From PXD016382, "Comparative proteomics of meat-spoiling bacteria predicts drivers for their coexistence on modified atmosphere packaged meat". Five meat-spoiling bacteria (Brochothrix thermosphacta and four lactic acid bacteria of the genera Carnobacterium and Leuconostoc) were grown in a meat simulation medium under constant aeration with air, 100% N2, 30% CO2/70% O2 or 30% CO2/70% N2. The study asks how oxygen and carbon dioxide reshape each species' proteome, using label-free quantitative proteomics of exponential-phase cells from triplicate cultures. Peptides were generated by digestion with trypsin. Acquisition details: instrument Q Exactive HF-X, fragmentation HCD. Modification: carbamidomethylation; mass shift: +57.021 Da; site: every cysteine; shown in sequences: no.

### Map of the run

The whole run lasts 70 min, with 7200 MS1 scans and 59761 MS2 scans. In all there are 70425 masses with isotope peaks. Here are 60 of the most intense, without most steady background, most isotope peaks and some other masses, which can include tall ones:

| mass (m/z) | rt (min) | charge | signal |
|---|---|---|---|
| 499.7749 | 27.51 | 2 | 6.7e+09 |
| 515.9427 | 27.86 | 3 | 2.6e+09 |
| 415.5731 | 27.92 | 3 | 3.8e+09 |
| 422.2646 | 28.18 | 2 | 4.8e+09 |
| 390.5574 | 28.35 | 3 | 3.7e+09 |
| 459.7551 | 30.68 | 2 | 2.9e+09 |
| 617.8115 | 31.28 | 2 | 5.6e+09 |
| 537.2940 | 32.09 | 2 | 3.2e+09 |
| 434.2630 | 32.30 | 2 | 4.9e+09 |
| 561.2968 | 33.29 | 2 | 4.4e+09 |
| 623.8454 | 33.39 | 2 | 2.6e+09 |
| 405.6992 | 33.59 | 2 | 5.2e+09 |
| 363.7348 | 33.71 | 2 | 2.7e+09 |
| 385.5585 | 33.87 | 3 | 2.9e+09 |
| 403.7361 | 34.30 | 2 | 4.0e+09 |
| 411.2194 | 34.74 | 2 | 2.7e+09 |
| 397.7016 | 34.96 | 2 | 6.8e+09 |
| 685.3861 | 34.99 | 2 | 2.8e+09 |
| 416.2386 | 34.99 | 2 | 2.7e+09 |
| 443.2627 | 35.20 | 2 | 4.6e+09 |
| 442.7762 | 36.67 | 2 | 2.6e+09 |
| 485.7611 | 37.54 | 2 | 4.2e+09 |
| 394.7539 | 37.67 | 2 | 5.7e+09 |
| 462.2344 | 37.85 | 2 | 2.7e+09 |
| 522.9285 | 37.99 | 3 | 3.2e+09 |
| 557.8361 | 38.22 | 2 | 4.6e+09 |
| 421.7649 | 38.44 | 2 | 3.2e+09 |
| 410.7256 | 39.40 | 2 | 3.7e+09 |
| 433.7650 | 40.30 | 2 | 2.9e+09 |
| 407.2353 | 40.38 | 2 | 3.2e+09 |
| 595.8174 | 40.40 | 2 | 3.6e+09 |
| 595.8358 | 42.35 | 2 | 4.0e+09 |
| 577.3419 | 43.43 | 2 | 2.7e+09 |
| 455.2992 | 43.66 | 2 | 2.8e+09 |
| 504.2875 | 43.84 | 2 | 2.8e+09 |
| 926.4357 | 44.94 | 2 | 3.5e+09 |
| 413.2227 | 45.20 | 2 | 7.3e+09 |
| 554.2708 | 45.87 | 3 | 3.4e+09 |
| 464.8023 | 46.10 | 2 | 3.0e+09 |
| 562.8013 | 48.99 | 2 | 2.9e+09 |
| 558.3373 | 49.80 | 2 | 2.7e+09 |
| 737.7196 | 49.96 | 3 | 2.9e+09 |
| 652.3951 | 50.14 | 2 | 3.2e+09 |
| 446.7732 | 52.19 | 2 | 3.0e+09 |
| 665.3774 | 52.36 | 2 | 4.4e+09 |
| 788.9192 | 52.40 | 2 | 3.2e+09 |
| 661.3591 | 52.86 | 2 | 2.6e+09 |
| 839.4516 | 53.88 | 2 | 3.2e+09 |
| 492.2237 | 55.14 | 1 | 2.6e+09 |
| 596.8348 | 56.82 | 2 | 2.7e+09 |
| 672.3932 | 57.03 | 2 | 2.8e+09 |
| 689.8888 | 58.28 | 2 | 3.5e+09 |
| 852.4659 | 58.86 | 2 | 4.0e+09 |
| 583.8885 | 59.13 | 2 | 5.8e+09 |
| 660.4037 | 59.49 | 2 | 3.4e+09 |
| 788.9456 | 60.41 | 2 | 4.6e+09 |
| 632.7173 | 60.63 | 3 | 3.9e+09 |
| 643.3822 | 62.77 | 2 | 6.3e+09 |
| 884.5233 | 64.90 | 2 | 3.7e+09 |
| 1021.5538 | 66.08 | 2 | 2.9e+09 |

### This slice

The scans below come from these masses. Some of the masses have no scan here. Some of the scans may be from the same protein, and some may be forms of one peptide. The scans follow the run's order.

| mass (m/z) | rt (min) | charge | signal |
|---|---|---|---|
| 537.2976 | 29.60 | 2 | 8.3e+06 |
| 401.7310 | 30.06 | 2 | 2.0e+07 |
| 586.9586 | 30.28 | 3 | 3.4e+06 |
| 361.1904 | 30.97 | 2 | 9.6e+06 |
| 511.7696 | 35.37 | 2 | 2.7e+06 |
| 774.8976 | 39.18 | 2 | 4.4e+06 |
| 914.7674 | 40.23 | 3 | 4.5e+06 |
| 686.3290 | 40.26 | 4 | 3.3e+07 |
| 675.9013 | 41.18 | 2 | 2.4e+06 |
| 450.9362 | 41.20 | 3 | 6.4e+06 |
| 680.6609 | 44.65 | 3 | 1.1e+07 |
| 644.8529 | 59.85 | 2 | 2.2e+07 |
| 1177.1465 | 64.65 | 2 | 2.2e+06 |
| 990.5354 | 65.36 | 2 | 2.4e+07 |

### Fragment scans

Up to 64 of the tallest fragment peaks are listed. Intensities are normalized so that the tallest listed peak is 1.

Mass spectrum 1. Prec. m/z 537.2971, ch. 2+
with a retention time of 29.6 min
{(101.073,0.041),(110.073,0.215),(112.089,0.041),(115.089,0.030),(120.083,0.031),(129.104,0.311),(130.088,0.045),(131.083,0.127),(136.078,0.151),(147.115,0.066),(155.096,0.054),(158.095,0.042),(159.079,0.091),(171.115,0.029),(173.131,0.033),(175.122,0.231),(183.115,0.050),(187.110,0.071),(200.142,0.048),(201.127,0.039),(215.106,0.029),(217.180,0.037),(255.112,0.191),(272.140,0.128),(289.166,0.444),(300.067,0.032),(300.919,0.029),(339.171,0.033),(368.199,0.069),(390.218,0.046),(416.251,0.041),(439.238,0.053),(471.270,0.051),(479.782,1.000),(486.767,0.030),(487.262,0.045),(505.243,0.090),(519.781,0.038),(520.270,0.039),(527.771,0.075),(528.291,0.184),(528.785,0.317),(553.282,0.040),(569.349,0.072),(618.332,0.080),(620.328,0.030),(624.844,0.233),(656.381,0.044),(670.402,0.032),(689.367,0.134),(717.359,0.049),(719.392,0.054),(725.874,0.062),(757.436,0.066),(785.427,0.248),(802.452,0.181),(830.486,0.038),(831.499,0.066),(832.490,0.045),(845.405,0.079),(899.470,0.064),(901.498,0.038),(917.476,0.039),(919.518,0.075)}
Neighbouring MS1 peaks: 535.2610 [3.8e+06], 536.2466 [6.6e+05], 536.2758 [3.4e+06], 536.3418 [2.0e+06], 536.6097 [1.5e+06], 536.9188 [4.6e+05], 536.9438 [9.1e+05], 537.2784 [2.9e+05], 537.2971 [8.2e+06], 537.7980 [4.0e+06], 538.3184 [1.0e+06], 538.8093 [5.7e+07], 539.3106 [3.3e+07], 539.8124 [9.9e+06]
Best hit: DRLAISENR
Confidence: confident, 99%
Peak labels:
- R-NH3 immonium, 112.089
- y1-NH3+, 158.095
- internal-IS-CO, 173.131
- y1+, 175.122
- internal-IS-H2O, 183.115
- internal-IS, 201.127
- b2-NH3+, 255.112
- b2+, 272.140
- y2+, 289.166
- b3-NH3+, 368.199
- b4-NH3+, 439.238
- y8-NH3++, 471.270
- y8++, 479.782
- y4+, 505.243
- precursor-H2O++, 528.291
- precursor-NH3++, 528.785
- b5+, 569.349
- y5+, 618.332
- b6+, 656.381
- y6+, 689.367
- a7+, 757.436
- b7+, 785.427
- y7+, 802.452
- b8+, 899.470

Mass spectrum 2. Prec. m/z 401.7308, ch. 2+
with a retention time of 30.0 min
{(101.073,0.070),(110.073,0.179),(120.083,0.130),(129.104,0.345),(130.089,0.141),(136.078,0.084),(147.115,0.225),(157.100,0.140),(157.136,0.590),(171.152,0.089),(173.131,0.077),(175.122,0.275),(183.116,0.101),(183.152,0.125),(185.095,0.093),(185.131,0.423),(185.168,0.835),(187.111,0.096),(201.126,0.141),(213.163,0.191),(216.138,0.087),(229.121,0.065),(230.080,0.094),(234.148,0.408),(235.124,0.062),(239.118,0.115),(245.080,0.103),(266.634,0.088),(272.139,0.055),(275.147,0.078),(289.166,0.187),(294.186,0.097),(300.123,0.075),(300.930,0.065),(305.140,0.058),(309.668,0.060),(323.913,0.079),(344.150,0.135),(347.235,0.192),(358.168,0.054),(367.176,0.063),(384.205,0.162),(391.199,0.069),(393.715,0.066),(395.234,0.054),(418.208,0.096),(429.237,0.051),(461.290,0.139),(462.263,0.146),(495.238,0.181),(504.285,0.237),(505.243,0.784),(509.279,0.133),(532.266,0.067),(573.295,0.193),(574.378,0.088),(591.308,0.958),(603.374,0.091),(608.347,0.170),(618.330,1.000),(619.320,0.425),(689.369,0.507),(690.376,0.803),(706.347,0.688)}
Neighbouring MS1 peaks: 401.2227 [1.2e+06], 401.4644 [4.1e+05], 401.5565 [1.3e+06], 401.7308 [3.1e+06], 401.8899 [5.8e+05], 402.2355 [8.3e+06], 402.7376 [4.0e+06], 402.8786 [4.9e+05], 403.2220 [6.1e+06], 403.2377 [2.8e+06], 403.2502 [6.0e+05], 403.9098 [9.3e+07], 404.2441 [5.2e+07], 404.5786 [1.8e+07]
Compared with scan 1, this peptide measures about 271.13 Da lighter. The peaks in common include that scan's y1+, y2+, y4+, y5+ and y6+.
Best hit: LAISENR
Confidence: confident, 99%
Peak labels:
- a2+, 157.136
- y1+, 175.122
- b2+, 185.131
- y2-NH3+, 272.139
- y2+, 289.166
- y5++, 309.668
- y3+, 418.208
- y4+, 505.243
- y5+, 618.330
- y6+, 689.369
Looks chimeric with: IVEDISK (2+), giving y1+ 147.115, b2+ 213.163, y2+ 234.148, y3+ 347.235, y4+ 462.263, y5+ 591.308, y6+ 690.376

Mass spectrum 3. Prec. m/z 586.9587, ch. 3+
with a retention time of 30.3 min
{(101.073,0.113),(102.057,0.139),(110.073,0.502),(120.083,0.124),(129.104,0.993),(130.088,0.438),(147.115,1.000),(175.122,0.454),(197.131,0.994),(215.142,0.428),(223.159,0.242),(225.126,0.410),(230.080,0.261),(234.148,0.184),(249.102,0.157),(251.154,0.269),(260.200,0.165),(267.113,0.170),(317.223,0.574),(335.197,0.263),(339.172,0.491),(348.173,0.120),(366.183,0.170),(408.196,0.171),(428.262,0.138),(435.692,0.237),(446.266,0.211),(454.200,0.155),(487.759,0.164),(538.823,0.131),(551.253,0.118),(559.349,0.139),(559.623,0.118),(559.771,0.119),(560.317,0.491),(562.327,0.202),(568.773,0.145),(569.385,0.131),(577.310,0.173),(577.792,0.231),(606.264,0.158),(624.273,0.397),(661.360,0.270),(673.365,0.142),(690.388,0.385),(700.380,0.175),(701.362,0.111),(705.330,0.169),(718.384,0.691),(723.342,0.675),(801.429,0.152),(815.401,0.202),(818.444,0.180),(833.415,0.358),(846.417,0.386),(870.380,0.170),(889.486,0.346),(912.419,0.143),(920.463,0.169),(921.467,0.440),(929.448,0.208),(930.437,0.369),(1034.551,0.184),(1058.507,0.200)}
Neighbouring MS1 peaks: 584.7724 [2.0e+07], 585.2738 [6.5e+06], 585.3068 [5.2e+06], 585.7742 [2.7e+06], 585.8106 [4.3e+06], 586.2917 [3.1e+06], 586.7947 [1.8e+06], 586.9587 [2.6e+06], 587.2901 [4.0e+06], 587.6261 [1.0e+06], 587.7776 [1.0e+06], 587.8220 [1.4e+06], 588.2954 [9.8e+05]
Best hit: EHVEEVM[Oxidation]AQQNLTSK
Confidence: confident, 99%
Peak labels:
- Q immonium, 101.073
- a1+, 102.057
- H immonium, 110.073
- y1-H2O+, 129.104
- y1-NH3+, 130.088
- y1+, 147.115
- y2+, 234.148
- b2-H2O+, 249.102
- b2+, 267.113
- y3+, 335.197
- b3-H2O+, 348.173
- b3+, 366.183
- b7++, 435.692
- y5+, 562.327
- b5-H2O+, 606.264
- b5+, 624.273
- y6-NH3+, 673.365
- y6+, 690.388
- b6-H2O+, 705.330
- b6+, 723.342
- y7-NH3+, 801.429
- y7+, 818.444
- b7+, 870.380
- y8+, 889.486

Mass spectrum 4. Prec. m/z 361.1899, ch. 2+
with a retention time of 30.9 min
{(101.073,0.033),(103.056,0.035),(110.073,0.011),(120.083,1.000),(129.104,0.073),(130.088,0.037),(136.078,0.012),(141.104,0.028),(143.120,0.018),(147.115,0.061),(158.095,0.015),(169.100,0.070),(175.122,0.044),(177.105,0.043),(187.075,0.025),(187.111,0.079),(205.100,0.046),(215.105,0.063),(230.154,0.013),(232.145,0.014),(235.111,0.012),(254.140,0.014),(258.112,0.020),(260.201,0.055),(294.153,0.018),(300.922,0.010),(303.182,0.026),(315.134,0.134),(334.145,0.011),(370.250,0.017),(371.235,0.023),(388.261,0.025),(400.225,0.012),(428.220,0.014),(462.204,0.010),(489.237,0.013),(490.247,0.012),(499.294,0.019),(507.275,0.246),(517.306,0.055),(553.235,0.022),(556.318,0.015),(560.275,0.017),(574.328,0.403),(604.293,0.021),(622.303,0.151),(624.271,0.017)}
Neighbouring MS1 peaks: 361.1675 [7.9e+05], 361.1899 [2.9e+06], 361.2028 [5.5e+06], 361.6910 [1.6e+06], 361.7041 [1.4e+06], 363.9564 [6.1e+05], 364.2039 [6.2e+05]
Best hit: VDFGAGR
Confidence: likely, 80%
Also possible: something else (unlikely, 20%)
Peak labels:
- F immonium, 120.083
- y1-NH3+, 158.095
- y1+, 175.122
- internal-FG-CO, 177.105
- a2+, 187.111
- internal-FG, 205.100
- b2+, 215.105
- y2+, 232.145
- y5++, 254.140
- y3+, 303.182
- y5-NH3+, 490.247
- y5+, 507.275
- y6-H2O+, 604.293
- y6+, 622.303

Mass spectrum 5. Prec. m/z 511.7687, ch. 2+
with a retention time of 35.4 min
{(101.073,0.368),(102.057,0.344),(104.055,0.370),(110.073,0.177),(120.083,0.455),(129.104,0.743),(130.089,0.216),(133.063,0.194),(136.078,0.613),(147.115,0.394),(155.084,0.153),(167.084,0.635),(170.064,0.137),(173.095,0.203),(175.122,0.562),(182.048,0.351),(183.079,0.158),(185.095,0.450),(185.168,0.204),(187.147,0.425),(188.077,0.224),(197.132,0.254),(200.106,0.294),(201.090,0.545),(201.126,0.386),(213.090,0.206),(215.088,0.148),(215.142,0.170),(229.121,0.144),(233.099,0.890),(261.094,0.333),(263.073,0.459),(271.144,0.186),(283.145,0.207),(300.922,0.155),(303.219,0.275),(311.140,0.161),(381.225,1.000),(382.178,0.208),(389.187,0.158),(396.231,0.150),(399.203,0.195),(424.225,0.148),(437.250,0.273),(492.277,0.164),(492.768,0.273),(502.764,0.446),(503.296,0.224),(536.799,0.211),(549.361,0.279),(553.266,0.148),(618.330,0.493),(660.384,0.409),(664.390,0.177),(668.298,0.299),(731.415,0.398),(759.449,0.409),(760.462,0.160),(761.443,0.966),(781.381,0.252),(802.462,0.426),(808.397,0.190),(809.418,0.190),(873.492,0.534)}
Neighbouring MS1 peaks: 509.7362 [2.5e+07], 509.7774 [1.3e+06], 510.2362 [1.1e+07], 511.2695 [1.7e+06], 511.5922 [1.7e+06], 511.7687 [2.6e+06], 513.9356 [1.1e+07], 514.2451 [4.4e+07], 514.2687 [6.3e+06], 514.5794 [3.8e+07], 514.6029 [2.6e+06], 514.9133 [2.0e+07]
Best hit: MEPDVFKR via the M+1 peak
Confidence: confident, 98%
Peak labels:
- E immonium, 102.057
- M immonium, 104.055
- F immonium, 120.083
- y1+, 175.122
- a2+, 233.099
- b2+, 261.094
- y2+, 303.219
- y6++, 381.225
- y4+, 549.361
- y5+, 664.390
- y6+, 761.443

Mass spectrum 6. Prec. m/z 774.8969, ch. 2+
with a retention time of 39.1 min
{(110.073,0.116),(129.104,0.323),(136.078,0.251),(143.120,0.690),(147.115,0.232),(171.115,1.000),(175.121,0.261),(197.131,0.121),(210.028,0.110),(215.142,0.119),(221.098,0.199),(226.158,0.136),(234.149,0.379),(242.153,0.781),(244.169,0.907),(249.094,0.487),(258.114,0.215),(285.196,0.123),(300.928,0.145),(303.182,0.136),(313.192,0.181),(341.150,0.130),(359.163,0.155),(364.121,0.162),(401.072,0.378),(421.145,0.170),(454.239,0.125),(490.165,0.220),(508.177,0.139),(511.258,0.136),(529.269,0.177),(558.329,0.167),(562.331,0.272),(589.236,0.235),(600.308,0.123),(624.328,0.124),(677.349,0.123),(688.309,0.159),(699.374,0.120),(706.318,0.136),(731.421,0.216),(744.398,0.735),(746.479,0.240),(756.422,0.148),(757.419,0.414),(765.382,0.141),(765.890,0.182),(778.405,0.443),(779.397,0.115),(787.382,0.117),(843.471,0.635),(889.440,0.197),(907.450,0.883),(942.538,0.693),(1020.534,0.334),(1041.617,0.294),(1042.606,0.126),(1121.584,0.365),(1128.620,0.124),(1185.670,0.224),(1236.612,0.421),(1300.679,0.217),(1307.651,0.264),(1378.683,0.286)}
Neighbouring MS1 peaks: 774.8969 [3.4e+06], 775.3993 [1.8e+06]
Best hit: M[Oxidation]TDGSVVVGESNIPK
Confidence: confident, 99%
Peak labels:
- y1-H2O+, 129.104
- y1+, 147.115
- a2+, 221.098
- y2-H2O+, 226.158
- y2+, 244.169
- b2+, 249.094
- internal-DGSV, 359.163
- b3+, 364.121
- b4+, 421.145
- b5-H2O+, 490.165
- b5+, 508.177
- y5+, 558.329
- b6-H2O+, 589.236
- b7-H2O+, 688.309
- b7+, 706.318
- y7+, 744.398
- precursor-H2O++, 765.890
- b8-H2O+, 787.382
- y8+, 843.471
- y9+, 942.538
- y10+, 1041.617
- y12+, 1185.670
- y13+, 1300.679

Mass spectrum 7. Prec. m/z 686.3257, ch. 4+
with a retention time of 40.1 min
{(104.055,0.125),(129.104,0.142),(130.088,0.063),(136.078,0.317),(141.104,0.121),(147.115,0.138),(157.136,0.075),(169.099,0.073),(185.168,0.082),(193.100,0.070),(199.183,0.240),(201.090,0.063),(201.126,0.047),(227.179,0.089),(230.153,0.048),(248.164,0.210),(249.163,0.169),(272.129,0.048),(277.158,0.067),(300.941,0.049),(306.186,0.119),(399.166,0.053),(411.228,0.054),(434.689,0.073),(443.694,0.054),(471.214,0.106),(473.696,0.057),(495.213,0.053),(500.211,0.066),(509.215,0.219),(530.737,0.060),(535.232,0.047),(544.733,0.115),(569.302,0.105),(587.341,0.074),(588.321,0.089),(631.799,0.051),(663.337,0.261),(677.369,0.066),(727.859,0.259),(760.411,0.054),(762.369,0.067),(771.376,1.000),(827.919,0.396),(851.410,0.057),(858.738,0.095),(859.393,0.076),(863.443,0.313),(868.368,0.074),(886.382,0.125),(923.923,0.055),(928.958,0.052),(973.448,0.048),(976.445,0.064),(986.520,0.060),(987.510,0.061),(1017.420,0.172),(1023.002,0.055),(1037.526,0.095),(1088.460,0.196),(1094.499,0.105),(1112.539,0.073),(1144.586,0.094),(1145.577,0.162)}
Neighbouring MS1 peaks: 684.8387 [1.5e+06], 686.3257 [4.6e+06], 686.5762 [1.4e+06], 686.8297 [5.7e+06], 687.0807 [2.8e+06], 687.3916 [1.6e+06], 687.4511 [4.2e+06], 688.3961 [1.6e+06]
Best hit: APGGDHYSTMALSEGRPPAYDSAYTK
Confidence: confident, 99%
Peak labels:
- M immonium, 104.055
- y1-H2O+, 129.104
- y1-NH3+, 130.088
- Y immonium, 136.078
- a2+, 141.104
- y1+, 147.115
- b2+, 169.099
- internal-LS, 201.126
- y2-H2O+, 230.153
- y2+, 248.164
- y3+, 411.228
- b9-H2O++, 434.689
- b9++, 443.694
- b10-H2O++, 500.211
- b10++, 509.215
- b6+, 535.232
- b11++, 544.733
- y5+, 569.302
- y12++, 663.337
- y13++, 727.859
- y14-H2O++, 762.369
- y14++, 771.376
- y15++, 827.919
- y24+++, 858.738
- y16++, 863.443
- b9-H2O+, 868.368
- b9+, 886.382
- y17++, 928.958
- b10+, 1017.420
- y19++, 1023.002
- b11+, 1088.460
- y10+, 1112.539

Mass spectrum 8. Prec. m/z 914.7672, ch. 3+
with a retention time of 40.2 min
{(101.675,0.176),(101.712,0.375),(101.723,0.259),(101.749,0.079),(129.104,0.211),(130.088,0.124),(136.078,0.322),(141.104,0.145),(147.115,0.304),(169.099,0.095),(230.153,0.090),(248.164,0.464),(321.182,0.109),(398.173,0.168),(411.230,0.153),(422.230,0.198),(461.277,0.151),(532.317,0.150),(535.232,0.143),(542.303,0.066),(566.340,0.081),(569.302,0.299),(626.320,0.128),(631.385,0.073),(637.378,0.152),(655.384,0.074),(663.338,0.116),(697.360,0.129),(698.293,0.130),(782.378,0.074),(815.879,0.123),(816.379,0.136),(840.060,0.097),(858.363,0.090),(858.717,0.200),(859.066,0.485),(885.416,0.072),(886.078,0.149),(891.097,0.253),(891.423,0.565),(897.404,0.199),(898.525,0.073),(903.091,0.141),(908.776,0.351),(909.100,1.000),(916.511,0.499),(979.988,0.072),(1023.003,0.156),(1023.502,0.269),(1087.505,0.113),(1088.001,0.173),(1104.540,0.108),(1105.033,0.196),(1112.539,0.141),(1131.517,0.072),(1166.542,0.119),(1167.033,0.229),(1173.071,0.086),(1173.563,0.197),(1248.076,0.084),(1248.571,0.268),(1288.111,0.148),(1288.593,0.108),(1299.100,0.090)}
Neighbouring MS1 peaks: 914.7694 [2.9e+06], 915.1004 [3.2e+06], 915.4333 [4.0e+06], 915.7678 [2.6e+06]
Same neutral mass as scan 7, at another charge and at about the same time. Recurring here: scan 7's b6+, y1+, y2+, y3+, y5+, y10+, y12++ and y19++.
Best hit: APGGDHYSTMALSEGRPPAYDSAYTK
Confidence: probable, 90%
Peak labels:
- y1-H2O+, 129.104
- y1-NH3+, 130.088
- Y immonium, 136.078
- a2+, 141.104
- y1+, 147.115
- b2+, 169.099
- y2-H2O+, 230.153
- y2+, 248.164
- b5+, 398.173
- y3+, 411.230
- b6+, 535.232
- y5+, 569.302
- y11-NH3++, 626.320
- y12++, 663.338
- b7+, 698.293
- b16++, 815.879
- b16++ M+1, 816.379
- precursor-NH3+++, 909.100
- y19++, 1023.003
- y19++ M+1, 1023.502
- b21++, 1087.505
- b21++ M+1, 1088.001
- y20++, 1104.540
- y20++ M+1, 1105.033
- y10+, 1112.539
- b23++, 1166.542
- b23++ M+1, 1167.033
- y21++, 1173.071
- y21++ M+1, 1173.563
- b24++, 1248.076
- b13+, 1288.593

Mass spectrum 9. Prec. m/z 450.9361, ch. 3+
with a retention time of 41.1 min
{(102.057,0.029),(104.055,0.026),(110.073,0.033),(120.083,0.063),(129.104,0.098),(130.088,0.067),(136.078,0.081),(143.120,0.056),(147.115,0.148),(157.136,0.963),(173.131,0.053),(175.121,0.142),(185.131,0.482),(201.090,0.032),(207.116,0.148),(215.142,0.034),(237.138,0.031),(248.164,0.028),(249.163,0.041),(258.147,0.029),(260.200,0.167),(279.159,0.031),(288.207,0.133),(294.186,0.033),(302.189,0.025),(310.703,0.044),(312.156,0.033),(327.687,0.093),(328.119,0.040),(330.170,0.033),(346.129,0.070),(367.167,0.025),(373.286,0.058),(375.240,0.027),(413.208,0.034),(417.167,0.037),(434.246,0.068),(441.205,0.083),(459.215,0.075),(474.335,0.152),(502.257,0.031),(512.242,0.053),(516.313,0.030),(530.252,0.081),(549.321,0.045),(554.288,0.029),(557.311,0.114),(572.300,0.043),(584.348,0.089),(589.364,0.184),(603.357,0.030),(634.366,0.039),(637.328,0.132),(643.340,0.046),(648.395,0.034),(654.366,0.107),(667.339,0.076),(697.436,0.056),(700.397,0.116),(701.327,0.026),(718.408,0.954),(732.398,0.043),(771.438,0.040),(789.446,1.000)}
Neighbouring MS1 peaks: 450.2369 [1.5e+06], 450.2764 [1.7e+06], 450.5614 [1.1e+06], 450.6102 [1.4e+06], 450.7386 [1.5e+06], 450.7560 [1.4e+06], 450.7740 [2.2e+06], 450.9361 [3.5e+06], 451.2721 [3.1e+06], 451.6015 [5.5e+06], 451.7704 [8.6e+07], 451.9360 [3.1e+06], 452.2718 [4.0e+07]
Best hit: KQIDVIPPGDIR
Confidence: probable, 90%
Peak labels:
- b2-H2O++, 120.083
- y1+, 175.121
- y5++, 279.159
- y2+, 288.207
- y6++, 327.687
- y5+, 557.311
- b5+, 584.348
- y6+, 654.366
- b6+, 697.436
Looks chimeric with: LAEDTLLK (2+), giving y1+ 147.115, b2+ 185.131, y2+ 260.200, y3+ 373.286, y4+ 474.335, b5+ 530.252, y5+ 589.364, b6+ 643.340, y6+ 718.408, y7+ 789.446

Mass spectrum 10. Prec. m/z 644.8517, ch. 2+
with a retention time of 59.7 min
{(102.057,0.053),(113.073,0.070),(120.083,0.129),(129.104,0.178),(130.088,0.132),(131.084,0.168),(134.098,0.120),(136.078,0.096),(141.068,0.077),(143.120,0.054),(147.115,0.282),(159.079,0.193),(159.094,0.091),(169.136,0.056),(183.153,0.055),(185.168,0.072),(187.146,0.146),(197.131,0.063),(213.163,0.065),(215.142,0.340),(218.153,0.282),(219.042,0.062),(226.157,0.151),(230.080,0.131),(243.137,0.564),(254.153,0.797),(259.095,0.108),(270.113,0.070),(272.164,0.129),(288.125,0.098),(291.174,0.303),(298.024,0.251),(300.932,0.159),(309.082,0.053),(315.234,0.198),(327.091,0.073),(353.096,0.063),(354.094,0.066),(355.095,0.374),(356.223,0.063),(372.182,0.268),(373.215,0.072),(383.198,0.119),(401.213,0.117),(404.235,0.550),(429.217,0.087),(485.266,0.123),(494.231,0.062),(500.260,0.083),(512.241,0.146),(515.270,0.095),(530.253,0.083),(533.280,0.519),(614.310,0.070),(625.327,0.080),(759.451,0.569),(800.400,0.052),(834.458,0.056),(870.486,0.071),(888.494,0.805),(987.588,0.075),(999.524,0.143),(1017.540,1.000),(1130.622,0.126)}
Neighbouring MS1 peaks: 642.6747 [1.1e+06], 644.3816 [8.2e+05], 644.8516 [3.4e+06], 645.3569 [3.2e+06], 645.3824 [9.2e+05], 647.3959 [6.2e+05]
Best hit: GTIEEIIEWAK
Confidence: confident, 99%
Peak labels:
- E immonium, 102.057
- y1-H2O+, 129.104
- y1-NH3+, 130.088
- a2+, 131.084
- b2-H2O+, 141.068
- y1+, 147.115
- b2+, 159.079
- W immonium, 159.094
- internal-TI-CO, 187.146
- internal-TI-H2O, 197.131
- internal-TI, 215.142
- y2+, 218.153
- internal-IE, 243.137
- b3-H2O+, 254.153
- internal-EE, 259.095
- b3+, 272.164
- internal-EII, 356.223
- internal-IEE, 372.182
- a4+, 373.215
- b4-H2O+, 383.198
- b4+, 401.213
- y3+, 404.235
- internal-IEW, 429.217
- internal-IEEI, 485.266
- internal-IEWA, 500.260
- b5-H2O+, 512.241
- y4-H2O+, 515.270
- b5+, 530.253
- y4+, 533.280
- b6-H2O+, 625.327
- y6+, 759.451
- y7-H2O+, 870.486
- y7+, 888.494
- y8-H2O+, 999.524
- y8+, 1017.540
- y9+, 1130.622

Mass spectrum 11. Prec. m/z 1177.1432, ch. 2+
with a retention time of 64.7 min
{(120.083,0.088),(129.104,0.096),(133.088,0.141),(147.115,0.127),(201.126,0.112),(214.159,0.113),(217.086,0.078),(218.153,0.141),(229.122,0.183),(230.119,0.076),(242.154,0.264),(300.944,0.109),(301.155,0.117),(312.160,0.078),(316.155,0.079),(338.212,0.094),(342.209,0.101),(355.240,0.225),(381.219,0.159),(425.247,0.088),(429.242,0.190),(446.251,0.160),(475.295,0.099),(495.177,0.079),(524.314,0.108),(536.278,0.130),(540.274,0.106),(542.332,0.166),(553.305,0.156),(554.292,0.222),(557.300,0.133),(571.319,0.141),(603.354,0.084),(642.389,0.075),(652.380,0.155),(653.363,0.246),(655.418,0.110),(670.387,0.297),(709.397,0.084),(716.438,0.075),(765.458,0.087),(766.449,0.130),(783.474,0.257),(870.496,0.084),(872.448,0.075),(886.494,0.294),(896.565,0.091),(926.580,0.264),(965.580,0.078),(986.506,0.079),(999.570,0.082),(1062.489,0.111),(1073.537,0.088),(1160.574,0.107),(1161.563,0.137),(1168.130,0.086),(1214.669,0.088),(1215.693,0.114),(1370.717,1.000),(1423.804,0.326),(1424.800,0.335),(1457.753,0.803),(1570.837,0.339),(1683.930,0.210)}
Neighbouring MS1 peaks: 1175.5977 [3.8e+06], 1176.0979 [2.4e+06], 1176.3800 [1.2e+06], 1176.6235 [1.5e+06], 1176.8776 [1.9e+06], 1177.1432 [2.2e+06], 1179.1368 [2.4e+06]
Best hit: QLLTDVLLSPLSSNYNTLYAK
Confidence: probable, 90%
Peak labels:
- y1-H2O+, 129.104
- y1+, 147.115
- y2-NH3+, 201.126
- a2+, 214.159
- internal-TD, 217.086
- y2+, 218.153
- b2+, 242.154
- internal-TDV, 316.155
- b3-NH3+, 338.212
- b3+, 355.240
- y3+, 381.219
- internal-LTDV, 429.242
- b5-H2O+, 553.305
- b5-NH3+, 554.292
- b5+, 571.319
- a6+, 642.389
- b6-H2O+, 652.380
- b6-NH3+, 653.363
- b6+, 670.387
- y6+, 709.397
- b7-H2O+, 765.458
- b7-NH3+, 766.449
- b7+, 783.474
- b8+, 896.565
- b9-H2O+, 965.580
- y8+, 986.506
- y9+, 1073.537
- y10+, 1160.574
- y12+, 1370.717
- y13+, 1457.753
- y14+, 1570.837
- y15+, 1683.930

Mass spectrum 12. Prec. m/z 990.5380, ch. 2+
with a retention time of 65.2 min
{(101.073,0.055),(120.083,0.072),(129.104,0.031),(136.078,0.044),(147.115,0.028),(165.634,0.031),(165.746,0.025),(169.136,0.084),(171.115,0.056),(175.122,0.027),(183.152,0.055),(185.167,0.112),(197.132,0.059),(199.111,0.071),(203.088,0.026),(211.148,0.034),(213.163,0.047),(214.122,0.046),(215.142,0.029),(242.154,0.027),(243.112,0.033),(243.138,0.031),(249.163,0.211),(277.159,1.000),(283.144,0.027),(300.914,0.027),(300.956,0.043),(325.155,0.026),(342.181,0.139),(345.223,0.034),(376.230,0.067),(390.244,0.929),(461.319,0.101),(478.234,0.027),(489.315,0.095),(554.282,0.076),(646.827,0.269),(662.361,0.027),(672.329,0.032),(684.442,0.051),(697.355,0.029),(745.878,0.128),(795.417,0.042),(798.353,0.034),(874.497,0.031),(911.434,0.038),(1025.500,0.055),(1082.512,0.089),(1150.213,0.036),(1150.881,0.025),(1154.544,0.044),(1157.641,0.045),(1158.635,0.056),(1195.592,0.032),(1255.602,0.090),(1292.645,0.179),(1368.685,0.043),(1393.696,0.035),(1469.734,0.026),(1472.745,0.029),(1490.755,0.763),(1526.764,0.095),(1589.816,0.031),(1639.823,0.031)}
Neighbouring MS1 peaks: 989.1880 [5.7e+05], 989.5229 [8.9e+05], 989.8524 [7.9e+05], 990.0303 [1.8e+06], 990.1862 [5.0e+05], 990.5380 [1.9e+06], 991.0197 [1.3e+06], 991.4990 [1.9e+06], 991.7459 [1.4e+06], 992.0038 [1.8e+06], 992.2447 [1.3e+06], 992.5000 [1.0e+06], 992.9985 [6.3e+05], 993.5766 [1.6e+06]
Best hit: LYLVPTPIGNLEDMTFR via the M+1 peak
Confidence: confident, 99%
Peak labels:
- F immonium, 120.083
- Y immonium, 136.078
- internal-VP-CO, 169.136
- internal-IG, 171.115
- y1+, 175.122
- internal-PI-CO, 183.152
- internal-LV-CO, 185.167
- internal-VP, 197.132
- internal-PT, 199.111
- internal-PI, 211.148
- internal-LV, 213.163
- internal-LE-CO, 215.142
- internal-LE, 243.138
- a2+, 249.163
- b2+, 277.159
- internal-YLV, 376.230
- b3+, 390.244
- a4+, 461.319
- b4+, 489.315
- y4+, 554.282
- y11++, 646.827
- y12++, 697.355
- y13++, 745.878
- y14++, 795.417
- y6+, 798.353
- y7+, 911.434
- y9+, 1082.512
- y10+, 1195.592
- y11+, 1292.645
- y12+, 1393.696
- y13-H2O+, 1472.745
- y13+, 1490.755
- y14+, 1589.816

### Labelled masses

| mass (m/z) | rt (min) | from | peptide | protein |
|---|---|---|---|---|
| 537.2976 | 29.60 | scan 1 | DRLAISENR | Putative luciferase-like monooxygenase (A0A2X0Q3B7) |
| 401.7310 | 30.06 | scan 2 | LAISENR | Putative luciferase-like monooxygenase (A0A2X0Q3B7) |
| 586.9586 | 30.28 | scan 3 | EHVEEVM[Oxidation]AQQNLTSK | rsmI |
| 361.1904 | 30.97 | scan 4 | VDFGAGR (uncertain) | Putative luciferase-like monooxygenase (A0A2X0Q3B7), if the peptide is right |
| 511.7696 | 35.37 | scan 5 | MEPDVFKR via the M+1 peak | Putative luciferase-like monooxygenase (A0A2X0Q3B7) |
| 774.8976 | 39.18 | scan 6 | M[Oxidation]TDGSVVVGESNIPK | mgfK |
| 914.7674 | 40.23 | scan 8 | APGGDHYSTMALSEGRPPAYDSAYTK | Putative luciferase-like monooxygenase (A0A2X0Q3B7) |
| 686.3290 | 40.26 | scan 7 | APGGDHYSTMALSEGRPPAYDSAYTK | Putative luciferase-like monooxygenase (A0A2X0Q3B7) |
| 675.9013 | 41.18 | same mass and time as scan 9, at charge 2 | KQIDVIPPGDIR | mgfK |
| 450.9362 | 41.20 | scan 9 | KQIDVIPPGDIR | mgfK |
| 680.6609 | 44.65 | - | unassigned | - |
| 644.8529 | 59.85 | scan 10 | GTIEEIIEWAK | rsmI |
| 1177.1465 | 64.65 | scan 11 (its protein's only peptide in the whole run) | QLLTDVLLSPLSSNYNTLYAK | Insulinase family protein (A0A1D2LYC4) (rests on one peptide) |
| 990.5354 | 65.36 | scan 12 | LYLVPTPIGNLEDMTFR via the M+1 peak | rsmI |

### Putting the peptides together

- Scans 1, 2, 5, 7 and 8: 4 peptides of Putative luciferase-like monooxygenase (BTBSAS_50125, A0A2X0Q3B7). These scans cover residues 108-133, 196-203 and 271-279 of its 332 residues. Scan 4 may belong here too.
- Scans 3, 10 and 12: 3 peptides of Ribosomal RNA small subunit methyltransferase I (rsmI, A0A1D2LGR4). These scans cover residues 15-31, 208-218 and 251-265 of its 299 residues.
- Scans 6 and 9: 2 peptides of Gluconeogenesis factor (mgfK, A0A291KGG2). These scans cover residues 51-62 and 140-154 of its 321 residues.